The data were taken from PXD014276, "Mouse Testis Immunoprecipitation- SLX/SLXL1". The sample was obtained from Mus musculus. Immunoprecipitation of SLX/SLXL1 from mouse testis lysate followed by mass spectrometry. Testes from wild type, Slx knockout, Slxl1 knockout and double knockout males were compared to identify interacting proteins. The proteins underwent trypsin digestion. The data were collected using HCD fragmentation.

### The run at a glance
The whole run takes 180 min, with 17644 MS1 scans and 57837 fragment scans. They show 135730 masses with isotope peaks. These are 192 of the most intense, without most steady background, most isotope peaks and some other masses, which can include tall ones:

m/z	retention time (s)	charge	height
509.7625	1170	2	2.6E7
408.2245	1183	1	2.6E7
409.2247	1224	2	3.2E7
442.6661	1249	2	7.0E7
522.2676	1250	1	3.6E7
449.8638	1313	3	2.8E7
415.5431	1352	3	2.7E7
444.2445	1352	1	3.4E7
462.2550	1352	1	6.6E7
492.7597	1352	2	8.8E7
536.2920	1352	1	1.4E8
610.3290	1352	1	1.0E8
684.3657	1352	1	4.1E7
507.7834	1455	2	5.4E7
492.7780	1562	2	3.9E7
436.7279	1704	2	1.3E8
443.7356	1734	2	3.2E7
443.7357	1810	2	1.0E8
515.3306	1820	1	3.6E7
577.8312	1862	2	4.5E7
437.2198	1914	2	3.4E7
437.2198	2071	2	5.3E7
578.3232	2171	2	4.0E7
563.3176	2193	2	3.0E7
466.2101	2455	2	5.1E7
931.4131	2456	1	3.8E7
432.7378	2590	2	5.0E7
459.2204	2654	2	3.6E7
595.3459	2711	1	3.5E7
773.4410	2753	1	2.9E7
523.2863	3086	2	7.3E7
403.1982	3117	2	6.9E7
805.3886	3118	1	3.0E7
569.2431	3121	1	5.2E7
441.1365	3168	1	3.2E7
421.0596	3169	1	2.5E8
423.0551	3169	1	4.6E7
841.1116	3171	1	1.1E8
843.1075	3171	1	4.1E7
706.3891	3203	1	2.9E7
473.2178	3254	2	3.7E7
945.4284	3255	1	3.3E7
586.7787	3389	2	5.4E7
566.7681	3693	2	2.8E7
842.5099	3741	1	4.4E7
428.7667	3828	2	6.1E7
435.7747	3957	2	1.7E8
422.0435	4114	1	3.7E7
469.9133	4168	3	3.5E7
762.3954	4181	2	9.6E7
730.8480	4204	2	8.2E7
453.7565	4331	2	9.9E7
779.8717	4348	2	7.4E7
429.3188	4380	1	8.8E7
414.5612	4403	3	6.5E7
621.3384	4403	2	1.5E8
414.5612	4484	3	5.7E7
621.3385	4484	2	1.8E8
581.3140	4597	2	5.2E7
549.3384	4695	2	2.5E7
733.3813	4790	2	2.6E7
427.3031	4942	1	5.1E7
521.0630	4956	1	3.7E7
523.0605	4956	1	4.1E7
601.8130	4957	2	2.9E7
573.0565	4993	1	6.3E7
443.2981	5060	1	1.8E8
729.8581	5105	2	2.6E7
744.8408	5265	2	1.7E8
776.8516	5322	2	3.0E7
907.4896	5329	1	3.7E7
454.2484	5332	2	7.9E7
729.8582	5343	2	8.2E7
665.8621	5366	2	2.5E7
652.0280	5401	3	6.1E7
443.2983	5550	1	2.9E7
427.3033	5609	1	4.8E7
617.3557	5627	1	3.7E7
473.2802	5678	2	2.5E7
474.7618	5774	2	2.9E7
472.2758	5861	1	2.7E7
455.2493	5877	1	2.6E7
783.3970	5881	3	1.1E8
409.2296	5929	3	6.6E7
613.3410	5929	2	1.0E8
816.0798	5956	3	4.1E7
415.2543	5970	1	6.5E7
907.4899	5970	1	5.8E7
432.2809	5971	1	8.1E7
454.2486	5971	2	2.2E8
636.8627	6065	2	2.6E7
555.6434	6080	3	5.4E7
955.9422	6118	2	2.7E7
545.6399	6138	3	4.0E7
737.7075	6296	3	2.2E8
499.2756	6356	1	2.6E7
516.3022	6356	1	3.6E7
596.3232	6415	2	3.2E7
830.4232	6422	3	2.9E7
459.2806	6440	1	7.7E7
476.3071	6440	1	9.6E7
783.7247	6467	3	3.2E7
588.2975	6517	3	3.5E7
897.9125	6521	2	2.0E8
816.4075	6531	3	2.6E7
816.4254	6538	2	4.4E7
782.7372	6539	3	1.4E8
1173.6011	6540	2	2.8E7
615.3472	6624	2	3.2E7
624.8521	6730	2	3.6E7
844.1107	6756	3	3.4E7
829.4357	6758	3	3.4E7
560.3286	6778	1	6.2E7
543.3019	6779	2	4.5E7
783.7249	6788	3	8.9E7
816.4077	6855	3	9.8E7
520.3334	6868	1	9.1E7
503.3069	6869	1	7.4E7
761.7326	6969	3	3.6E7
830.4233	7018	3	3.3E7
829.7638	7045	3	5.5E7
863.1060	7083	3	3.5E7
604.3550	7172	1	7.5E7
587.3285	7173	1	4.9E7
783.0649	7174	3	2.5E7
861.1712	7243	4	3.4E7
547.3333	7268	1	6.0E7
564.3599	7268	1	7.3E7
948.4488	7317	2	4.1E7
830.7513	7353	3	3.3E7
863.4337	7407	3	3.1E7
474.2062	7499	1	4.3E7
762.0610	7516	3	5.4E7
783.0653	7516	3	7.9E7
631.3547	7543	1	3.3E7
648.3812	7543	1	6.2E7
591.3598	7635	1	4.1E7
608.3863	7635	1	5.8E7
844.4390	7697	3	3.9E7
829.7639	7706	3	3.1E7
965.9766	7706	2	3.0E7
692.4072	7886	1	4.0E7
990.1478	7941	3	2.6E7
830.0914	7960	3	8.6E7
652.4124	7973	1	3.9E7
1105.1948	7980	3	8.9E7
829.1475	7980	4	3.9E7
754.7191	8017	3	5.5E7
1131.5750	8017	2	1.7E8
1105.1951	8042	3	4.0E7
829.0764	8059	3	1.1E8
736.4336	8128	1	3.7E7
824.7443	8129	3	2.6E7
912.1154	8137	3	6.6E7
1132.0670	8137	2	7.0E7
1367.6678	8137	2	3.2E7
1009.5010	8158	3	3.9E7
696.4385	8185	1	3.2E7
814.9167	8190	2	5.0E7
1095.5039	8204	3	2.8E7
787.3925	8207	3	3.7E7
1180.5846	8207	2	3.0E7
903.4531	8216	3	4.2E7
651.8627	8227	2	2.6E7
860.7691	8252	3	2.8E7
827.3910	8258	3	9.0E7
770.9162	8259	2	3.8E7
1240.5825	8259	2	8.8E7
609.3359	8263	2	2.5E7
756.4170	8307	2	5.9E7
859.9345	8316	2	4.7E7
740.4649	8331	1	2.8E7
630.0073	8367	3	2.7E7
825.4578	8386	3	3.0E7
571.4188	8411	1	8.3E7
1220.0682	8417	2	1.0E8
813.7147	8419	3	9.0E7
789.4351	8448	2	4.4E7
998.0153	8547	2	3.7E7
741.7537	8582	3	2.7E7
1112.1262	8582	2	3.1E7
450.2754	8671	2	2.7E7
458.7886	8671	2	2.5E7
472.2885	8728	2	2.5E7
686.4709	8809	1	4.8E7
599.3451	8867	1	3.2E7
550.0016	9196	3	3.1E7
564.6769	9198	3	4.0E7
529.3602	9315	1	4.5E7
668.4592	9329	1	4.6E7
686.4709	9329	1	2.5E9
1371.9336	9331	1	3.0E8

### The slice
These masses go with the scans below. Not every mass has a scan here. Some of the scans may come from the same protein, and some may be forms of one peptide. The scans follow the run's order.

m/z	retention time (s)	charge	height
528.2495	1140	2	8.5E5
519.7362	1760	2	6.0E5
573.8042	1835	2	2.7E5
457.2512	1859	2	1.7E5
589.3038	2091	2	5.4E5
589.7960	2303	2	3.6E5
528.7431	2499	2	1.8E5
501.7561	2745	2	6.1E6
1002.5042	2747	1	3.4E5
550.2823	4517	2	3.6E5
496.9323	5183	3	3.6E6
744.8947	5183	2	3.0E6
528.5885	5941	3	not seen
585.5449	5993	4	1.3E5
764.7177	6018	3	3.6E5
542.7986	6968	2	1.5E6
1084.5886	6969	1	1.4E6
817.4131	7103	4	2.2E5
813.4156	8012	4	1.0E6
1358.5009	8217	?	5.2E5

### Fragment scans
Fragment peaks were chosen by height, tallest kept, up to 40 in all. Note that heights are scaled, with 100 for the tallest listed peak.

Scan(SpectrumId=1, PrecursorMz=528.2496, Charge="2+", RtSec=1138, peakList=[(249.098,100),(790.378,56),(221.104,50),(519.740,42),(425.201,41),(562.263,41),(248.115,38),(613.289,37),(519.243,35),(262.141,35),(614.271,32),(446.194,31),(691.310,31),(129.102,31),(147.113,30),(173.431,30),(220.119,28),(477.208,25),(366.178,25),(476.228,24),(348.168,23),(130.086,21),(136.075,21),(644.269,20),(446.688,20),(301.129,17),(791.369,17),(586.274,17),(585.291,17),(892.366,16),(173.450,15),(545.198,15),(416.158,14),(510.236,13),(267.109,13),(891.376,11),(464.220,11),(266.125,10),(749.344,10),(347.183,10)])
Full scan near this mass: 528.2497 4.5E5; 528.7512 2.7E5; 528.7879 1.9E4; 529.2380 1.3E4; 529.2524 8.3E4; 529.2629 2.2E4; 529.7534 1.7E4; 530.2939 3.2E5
Proposed peptide: QHVEHYDK
Certainty: 99%
Also possible: nothing close
From: Centrosomal protein of 72 kDa (Cep72, Q9D3R3)
Annotation: 147.113 -> y1; 262.141 -> y2; 425.201 -> y3; 562.263 -> y4; 691.310 -> y5; 790.378 -> y6; 464.220 -> y7^2; 266.125 -> b2; 129.102 -> y1-H2O; 130.086 -> y1-NH3; 248.115 -> b2-H2O; 249.098 -> b2-NH3; 347.183 -> b3-H2O; 348.168 -> b3-NH3; 476.228 -> b4-H2O; 477.208 -> b4-NH3; 613.289 -> b5-H2O; 614.271 -> b5-NH3; 891.376 -> b7-H2O; 892.366 -> b7-NH3; 446.194 -> b7-H2O^2; 446.688 -> b7-NH3^2; 519.243 -> prec-H2O^2; 519.740 -> prec-NH3^2; 267.109 -> internal EH; 301.129 -> internal HY; 366.178 -> internal HVE; 416.158 -> internal HYD; 545.198 -> internal EHYD; 136.075 -> immonium Y

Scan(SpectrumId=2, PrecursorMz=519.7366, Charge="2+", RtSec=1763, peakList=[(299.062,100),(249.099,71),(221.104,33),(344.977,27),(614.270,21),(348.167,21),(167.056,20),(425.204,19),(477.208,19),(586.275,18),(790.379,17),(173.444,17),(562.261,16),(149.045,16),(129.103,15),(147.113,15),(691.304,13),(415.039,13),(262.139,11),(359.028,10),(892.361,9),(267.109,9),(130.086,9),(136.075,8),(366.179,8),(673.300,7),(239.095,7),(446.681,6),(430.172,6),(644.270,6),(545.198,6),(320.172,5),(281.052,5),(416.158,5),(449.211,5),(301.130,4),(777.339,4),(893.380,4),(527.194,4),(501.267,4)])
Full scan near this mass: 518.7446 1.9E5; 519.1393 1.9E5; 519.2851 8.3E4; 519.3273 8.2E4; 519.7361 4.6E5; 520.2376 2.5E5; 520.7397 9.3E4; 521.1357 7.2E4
Relative to scan 1, the neutral mass is about 17.03 Da lighter. The peaks in common include that scan's y1, y2, y3, y4, y5 and y6. Shifted by that mass: scan 1's b2 to 249.099.
Proposed peptide: (-17.03)-QHVEHYDK
Certainty: 99%
Also possible: nothing close
From: Centrosomal protein of 72 kDa (Cep72, Q9D3R3)
Annotation: 147.113 -> y1; 262.139 -> y2; 425.204 -> y3; 562.261 -> y4; 691.304 -> y5; 790.379 -> y6; 249.099 -> b2; 348.167 -> b3; 477.208 -> b4; 614.270 -> b5; 777.339 -> b6; 892.361 -> b7; 446.681 -> b7^2; 129.103 -> y1-H2O; 130.086 -> y1-NH3; 673.300 -> y5-H2O; 221.104 -> a2; 320.172 -> a3; 586.275 -> a5; 267.109 -> internal EH; 301.130 -> internal HY; 366.179 -> internal HVE; 416.158 -> internal HYD; 430.172 -> internal EHY; 545.198 -> internal EHYD; 136.075 -> immonium Y

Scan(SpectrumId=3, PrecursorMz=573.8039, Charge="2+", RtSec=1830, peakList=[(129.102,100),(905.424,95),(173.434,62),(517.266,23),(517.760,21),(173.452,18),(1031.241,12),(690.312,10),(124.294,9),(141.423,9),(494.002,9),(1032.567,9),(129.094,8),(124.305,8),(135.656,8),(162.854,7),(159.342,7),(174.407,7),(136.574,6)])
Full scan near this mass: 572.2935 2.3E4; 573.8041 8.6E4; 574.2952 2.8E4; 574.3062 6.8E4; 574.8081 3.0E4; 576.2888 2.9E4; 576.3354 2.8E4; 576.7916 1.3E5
Proposed peptide: unknown

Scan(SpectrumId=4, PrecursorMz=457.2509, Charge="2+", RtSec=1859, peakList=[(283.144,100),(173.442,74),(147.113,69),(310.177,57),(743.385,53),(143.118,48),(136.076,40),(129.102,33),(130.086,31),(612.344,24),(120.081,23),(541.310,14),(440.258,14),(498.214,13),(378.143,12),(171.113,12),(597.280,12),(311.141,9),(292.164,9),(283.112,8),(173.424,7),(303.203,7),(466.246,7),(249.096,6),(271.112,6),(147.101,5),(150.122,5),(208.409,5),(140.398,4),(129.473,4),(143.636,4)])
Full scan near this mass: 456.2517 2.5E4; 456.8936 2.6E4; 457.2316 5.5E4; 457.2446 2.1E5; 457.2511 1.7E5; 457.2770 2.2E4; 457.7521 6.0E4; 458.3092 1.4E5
Proposed peptide: AVMATHGVK
Certainty: 99%
Also possible: nothing close
From: DNA-directed RNA polymerase subunit (Polr3a, B2RXC6)
Annotation: 147.113 -> y1; 303.203 -> y3; 440.258 -> y4; 541.310 -> y5; 612.344 -> y6; 743.385 -> y7; 171.113 -> b2; 129.102 -> y1-H2O; 130.086 -> y1-NH3; 143.118 -> a2

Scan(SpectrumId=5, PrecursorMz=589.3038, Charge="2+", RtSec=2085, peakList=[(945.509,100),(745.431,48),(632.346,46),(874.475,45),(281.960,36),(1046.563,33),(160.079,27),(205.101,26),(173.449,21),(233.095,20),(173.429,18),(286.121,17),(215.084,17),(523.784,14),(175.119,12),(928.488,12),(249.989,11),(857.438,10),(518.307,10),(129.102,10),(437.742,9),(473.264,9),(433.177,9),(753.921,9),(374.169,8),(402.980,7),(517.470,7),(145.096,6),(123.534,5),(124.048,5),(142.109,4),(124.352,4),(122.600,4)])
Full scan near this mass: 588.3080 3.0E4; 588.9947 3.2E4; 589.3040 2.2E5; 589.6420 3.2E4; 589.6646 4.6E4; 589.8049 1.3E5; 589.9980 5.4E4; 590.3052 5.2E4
Proposed peptide: MTAELNNTKR
Certainty: 99%
Also possible: nothing close
From: Centrosomal protein of 72 kDa (Cep72, Q9D3R3)
Annotation: 175.119 -> y1; 518.307 -> y4; 632.346 -> y5; 745.431 -> y6; 874.475 -> y7; 437.742 -> y7^2; 945.509 -> y8; 473.264 -> y8^2; 1046.563 -> y9; 523.784 -> y9^2; 233.095 -> b2; 433.177 -> b4; 857.438 -> y7-NH3; 928.488 -> y8-NH3; 215.084 -> b2-H2O; 286.121 -> b3-H2O; 205.101 -> a2

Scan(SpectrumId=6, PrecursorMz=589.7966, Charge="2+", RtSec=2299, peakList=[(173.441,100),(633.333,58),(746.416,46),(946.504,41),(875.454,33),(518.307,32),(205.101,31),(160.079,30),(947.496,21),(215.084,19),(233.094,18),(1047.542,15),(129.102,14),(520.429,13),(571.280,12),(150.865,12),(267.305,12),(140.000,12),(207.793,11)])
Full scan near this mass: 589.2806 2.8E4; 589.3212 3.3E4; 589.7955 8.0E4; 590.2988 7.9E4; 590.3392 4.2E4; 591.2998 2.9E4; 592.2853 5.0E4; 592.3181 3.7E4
Compared with scan 5, the neutral mass is about 0.99 Da heavier. The peaks in common include scan 5's b2 and y4. Shifted by that mass: scan 5's y5 to 633.333, y6 to 746.416, y7 to 875.454, y8 to 946.504, y9 to 1047.542.
Proposed peptide: MTAELN(+0.98)NTKR
Certainty: 95%
Also possible: nothing close
From: Centrosomal protein of 72 kDa (Cep72, Q9D3R3)
Annotation: 518.307 -> y4; 633.333 -> y5; 746.416 -> y6; 875.454 -> y7; 946.504 -> y8; 1047.542 -> y9; 233.094 -> b2; 215.084 -> b2-H2O; 205.101 -> a2

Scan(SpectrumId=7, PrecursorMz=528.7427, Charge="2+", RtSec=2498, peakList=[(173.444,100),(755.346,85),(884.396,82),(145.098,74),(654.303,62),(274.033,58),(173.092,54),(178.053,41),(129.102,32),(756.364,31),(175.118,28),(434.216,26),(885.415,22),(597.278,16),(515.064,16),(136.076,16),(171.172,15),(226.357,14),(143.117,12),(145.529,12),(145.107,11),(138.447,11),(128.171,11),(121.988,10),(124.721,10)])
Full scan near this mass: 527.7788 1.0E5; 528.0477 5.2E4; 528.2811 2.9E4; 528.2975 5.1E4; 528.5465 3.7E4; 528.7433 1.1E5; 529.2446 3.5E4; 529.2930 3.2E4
Proposed peptide: TAETGYMQR
Certainty: 99%
Also possible: nothing close
From: DNA-directed RNA polymerase subunit (Polr3a, B2RXC6)
Annotation: 175.118 -> y1; 434.216 -> y3; 597.278 -> y4; 654.303 -> y5; 755.346 -> y6; 884.396 -> y7; 173.092 -> b2; 145.098 -> a2; 136.076 -> immonium Y

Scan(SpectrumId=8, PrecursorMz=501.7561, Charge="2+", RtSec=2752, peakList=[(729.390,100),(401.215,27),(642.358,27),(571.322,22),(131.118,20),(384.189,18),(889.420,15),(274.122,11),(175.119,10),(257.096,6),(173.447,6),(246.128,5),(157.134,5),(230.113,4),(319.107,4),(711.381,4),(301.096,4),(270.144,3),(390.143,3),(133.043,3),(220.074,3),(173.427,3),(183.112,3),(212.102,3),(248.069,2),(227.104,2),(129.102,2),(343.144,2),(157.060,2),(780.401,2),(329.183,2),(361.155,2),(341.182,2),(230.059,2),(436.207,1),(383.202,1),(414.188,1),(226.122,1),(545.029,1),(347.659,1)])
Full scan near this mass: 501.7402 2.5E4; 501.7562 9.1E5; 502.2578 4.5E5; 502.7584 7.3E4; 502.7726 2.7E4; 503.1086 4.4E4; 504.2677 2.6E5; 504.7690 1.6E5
Proposed peptide: LC(+57.02)SAAVPER
Certainty: 99%
Also possible: nothing close
From: Centrosomal protein of 72 kDa (Cep72, Q9D3R3)
Annotation: 175.119 -> y1; 401.215 -> y3; 571.322 -> y5; 642.358 -> y6; 729.390 -> y7; 889.420 -> y8; 274.122 -> b2; 361.155 -> b3; 383.202 -> y3-H2O; 384.189 -> y3-NH3; 711.381 -> y7-H2O; 436.207 -> y8-H2O^2; 343.144 -> b3-H2O; 246.128 -> a2; 212.102 -> internal SAA-H2O; 220.074 -> internal C(+57.02)S-CO; 227.104 -> internal PE; 230.059 -> internal C(+57.02)S-H2O; 230.113 -> internal SAA; 248.069 -> internal C(+57.02)S; 301.096 -> internal C(+57.02)SA-H2O; 319.107 -> internal C(+57.02)SA; 329.183 -> internal SAAV; 390.143 -> internal C(+57.02)SAA; 133.043 -> immonium C(cam)

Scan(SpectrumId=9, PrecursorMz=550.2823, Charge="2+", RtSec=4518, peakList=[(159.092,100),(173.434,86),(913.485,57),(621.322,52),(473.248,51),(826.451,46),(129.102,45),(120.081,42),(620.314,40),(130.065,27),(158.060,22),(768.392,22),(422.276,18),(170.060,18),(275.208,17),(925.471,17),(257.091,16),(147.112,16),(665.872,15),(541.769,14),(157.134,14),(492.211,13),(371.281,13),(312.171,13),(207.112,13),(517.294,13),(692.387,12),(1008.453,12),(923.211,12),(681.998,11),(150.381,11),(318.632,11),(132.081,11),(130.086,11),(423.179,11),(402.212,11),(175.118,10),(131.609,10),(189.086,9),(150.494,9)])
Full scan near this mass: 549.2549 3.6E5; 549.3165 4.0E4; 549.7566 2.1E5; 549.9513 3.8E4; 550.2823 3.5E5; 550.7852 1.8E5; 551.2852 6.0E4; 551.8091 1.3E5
Proposed peptide: WSFQEFKK
Certainty: 99%
Also possible: nothing close
From: Centrosomal protein of 72 kDa (Cep72, Q9D3R3)
Annotation: 147.112 -> y1; 275.208 -> y2; 422.276 -> y3; 826.451 -> y6; 913.485 -> y7; 129.102 -> y1-H2O; 130.086 -> y1-NH3; 541.769 -> prec-NH3^2; 492.211 -> internal SFQE; 120.081 -> immonium F; 159.092 -> immonium W

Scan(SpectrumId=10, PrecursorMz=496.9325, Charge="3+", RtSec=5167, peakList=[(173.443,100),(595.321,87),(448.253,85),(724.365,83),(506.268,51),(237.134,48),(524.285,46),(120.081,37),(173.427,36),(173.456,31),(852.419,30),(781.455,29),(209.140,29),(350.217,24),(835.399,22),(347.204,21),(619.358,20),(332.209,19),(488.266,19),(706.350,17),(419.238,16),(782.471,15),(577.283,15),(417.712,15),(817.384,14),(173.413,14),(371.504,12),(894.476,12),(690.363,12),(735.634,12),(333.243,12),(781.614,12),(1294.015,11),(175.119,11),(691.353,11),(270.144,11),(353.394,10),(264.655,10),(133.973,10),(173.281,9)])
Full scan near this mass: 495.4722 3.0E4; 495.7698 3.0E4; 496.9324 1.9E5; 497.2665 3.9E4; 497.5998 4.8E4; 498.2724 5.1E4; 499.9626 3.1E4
Proposed peptide: HVLSSLQEFTATR
Certainty: 99%
Also possible: nothing close
From: Centrosomal protein of 72 kDa (Cep72, Q9D3R3)
Annotation: 175.119 -> y1; 347.204 -> y3; 448.253 -> y4; 595.321 -> y5; 724.365 -> y6; 852.419 -> y7; 237.134 -> b2; 350.217 -> b3; 524.285 -> b5; 894.476 -> b8; 706.350 -> y6-H2O; 835.399 -> y7-NH3; 417.712 -> y7-H2O^2; 332.209 -> b3-H2O; 419.238 -> b4-H2O; 506.268 -> b5-H2O; 619.358 -> b6-H2O; 209.140 -> a2; 120.081 -> immonium F

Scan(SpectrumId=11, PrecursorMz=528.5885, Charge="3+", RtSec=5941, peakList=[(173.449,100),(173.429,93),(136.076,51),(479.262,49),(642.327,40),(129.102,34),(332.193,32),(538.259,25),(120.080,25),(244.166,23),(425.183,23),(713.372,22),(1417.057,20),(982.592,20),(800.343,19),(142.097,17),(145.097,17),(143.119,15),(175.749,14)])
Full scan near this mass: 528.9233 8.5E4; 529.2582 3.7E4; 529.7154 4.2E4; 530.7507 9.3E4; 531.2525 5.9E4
Proposed peptide: TADHLFDAAYFGQK
Certainty: 99%
Also possible: nothing close
From: DNA-directed RNA polymerase subunit (Polr3a, B2RXC6)
Annotation: 332.193 -> y3; 479.262 -> y4; 642.327 -> y5; 713.372 -> y6; 425.183 -> b4; 538.259 -> b5; 800.343 -> b7; 129.102 -> y1-H2O; 145.097 -> a2; 120.080 -> immonium F; 136.076 -> immonium Y

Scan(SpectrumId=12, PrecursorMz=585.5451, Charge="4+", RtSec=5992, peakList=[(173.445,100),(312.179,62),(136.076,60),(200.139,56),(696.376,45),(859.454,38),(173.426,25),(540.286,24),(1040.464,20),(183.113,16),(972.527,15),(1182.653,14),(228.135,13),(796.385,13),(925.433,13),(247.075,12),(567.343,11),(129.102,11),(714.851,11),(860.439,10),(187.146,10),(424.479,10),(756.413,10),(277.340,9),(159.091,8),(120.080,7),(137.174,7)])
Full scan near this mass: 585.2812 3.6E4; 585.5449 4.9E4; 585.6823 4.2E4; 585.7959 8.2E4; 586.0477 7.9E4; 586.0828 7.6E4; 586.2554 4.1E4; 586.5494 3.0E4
Proposed peptide: NLYSQDNNHAPLLYGVLDHR
Certainty: 90%
Also possible: nothing close
From: DNA-directed RNA polymerase subunit (Polr3a, B2RXC6)
Annotation: 312.179 -> y2; 540.286 -> y4; 696.376 -> y6; 859.454 -> y7; 972.527 -> y8; 1182.653 -> y10; 228.135 -> b2; 200.139 -> a2; 136.076 -> immonium Y

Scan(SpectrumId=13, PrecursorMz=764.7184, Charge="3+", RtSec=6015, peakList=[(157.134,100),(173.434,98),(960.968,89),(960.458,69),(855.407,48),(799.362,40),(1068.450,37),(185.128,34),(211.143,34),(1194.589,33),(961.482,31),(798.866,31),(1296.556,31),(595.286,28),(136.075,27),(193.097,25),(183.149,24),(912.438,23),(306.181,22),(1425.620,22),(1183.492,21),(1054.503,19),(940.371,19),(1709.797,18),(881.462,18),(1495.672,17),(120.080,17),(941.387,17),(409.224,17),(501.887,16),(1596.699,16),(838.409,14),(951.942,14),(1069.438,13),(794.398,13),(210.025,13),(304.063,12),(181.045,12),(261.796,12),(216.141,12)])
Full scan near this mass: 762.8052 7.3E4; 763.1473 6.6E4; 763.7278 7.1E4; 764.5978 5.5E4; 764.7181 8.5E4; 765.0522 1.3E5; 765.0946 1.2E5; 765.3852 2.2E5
Proposed peptide: AISTPIITAQLDKDDDADYAR
Certainty: 99%
Also possible: nothing close
From: DNA-directed RNA polymerase subunit (Polr3a, B2RXC6)
Annotation: 409.224 -> y3; 595.286 -> y5; 940.371 -> y8; 1068.450 -> y9; 1183.492 -> y10; 1296.556 -> y11; 1495.672 -> y13; 1596.699 -> y14; 798.866 -> y14^2; 1709.797 -> y15; 855.407 -> y15^2; 960.458 -> y17^2; 1054.503 -> y19^2; 185.128 -> b2; 951.942 -> y17-NH3^2; 157.134 -> a2; 183.149 -> internal PI-CO; 211.143 -> internal PI; 136.075 -> immonium Y; 799.362 -> y14^2 M+1; 960.968 -> y17^2 M+1

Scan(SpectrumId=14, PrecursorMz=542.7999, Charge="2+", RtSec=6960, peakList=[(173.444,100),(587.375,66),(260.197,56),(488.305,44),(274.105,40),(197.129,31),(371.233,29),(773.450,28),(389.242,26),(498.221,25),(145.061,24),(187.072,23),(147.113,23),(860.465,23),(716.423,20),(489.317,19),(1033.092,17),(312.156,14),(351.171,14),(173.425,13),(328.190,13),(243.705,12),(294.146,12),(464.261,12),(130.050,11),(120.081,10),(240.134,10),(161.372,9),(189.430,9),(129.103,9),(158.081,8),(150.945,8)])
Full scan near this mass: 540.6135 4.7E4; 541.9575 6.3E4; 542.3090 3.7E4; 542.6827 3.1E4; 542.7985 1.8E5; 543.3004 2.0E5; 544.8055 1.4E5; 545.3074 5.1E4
Proposed peptide: (-17.03)-QLSGEVVELK
Certainty: 99%
Also possible: nothing close
From: Centrosomal protein of 72 kDa (Cep72, Q9D3R3)
Annotation: 147.113 -> y1; 260.197 -> y2; 389.242 -> y3; 488.305 -> y4; 587.375 -> y5; 716.423 -> y6; 773.450 -> y7; 860.465 -> y8; 312.156 -> b3; 498.221 -> b5; 129.103 -> y1-H2O; 371.233 -> y3-H2O; 294.146 -> b3-H2O; 351.171 -> b4-H2O; 197.129 -> a2; 145.061 -> internal SG; 187.072 -> internal GE; 274.105 -> internal SGE; 328.190 -> internal EVV

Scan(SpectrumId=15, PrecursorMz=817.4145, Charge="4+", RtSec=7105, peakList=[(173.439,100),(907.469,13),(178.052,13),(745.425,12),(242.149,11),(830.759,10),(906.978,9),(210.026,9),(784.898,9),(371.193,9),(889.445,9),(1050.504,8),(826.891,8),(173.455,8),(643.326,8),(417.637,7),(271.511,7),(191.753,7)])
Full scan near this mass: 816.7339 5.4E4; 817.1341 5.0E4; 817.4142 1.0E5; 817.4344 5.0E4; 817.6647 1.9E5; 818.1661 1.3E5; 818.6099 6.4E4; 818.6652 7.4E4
Proposed peptide: IQELTQM(+15.99)LQESHSSLVSTNEHLLQELSR
Certainty: 60%
Also possible: nothing close
From: Centrosomal protein of 72 kDa (Cep72, Q9D3R3), if the peptide is right
Annotation: 745.425 -> y6; 906.978 -> y16^2; 242.149 -> b2; 371.193 -> b3

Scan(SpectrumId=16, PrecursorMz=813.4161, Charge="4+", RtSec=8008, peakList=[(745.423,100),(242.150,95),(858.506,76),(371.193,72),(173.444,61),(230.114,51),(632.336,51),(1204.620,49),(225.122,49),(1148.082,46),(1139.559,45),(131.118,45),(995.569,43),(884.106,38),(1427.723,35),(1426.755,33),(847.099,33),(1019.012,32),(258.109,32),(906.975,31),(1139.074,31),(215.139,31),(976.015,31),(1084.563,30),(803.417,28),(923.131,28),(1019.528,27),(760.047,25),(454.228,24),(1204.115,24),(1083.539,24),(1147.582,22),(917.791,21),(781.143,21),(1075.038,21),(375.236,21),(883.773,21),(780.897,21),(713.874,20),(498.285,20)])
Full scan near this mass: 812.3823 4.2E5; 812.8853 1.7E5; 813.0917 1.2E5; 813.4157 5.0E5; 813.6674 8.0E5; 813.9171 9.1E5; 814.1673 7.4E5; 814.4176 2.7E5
Proposed peptide: IQELTQMLQESHSSLVSTNEHLLQELSR
Certainty: 99%
Also possible: nothing close
From: Centrosomal protein of 72 kDa (Cep72, Q9D3R3)
Annotation: 375.236 -> y3; 632.336 -> y5; 745.423 -> y6; 858.506 -> y7; 995.569 -> y8; 498.285 -> y8^2; 713.874 -> y12^2; 906.975 -> y16^2; 1019.012 -> y18^2; 1083.539 -> y19^2; 1147.582 -> y20^2; 1204.115 -> y21^2; 923.131 -> y24^3; 242.150 -> b2; 371.193 -> b3; 1075.038 -> y19-NH3^2; 1139.074 -> y20-NH3^2; 225.122 -> b2-NH3; 215.139 -> internal LT; 230.114 -> internal TQ; 258.109 -> internal QE; 1148.082 -> y20^2 M+1; 1204.620 -> y21^2 M+1

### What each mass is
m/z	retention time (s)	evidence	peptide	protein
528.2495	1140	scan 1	QHVEHYDK	Cep72
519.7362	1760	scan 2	(-17.03)-QHVEHYDK	Cep72
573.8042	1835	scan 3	no label	-
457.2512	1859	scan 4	AVMATHGVK	Polr3a
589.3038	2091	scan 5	MTAELNNTKR	Cep72
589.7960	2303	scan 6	MTAELN(+0.98)NTKR	Cep72
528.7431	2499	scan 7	TAETGYMQR	Polr3a
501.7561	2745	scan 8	LC(+57.02)SAAVPER	Cep72
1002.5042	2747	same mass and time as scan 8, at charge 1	LC(+57.02)SAAVPER	Cep72
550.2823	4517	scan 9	WSFQEFKK	Cep72
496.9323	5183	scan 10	HVLSSLQEFTATR	Cep72
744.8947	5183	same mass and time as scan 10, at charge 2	HVLSSLQEFTATR	Cep72
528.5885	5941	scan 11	TADHLFDAAYFGQK	Polr3a
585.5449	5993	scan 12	NLYSQDNNHAPLLYGVLDHR	Polr3a
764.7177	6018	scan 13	AISTPIITAQLDKDDDADYAR	Polr3a
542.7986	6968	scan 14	(-17.03)-QLSGEVVELK	Cep72
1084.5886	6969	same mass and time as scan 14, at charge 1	(-17.03)-QLSGEVVELK	Cep72
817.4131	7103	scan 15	IQELTQM(+15.99)LQESHSSLVSTNEHLLQELSR (uncertain)	Cep72, if the peptide is right
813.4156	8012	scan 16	IQELTQMLQESHSSLVSTNEHLLQELSR	Cep72
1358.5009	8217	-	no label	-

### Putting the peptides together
- Scans 1, 2, 5, 6, 8, 9, 10, 14 and 16: 7 peptides of Centrosomal protein of 72 kDa (Cep72, Q9D3R3). These scans cover residues 405-413, 451-463, 501-510, 562-607 and 621-628 of its 646 residues. Scan 15 may belong here too.
- Scans 4, 7, 11, 12 and 13: 5 peptides of DNA-directed RNA polymerase subunit (Polr3a, B2RXC6). These scans cover residues 40-59, 865-873, 1079-1099, 1234-1242 and 1324-1337 of its 1390 residues.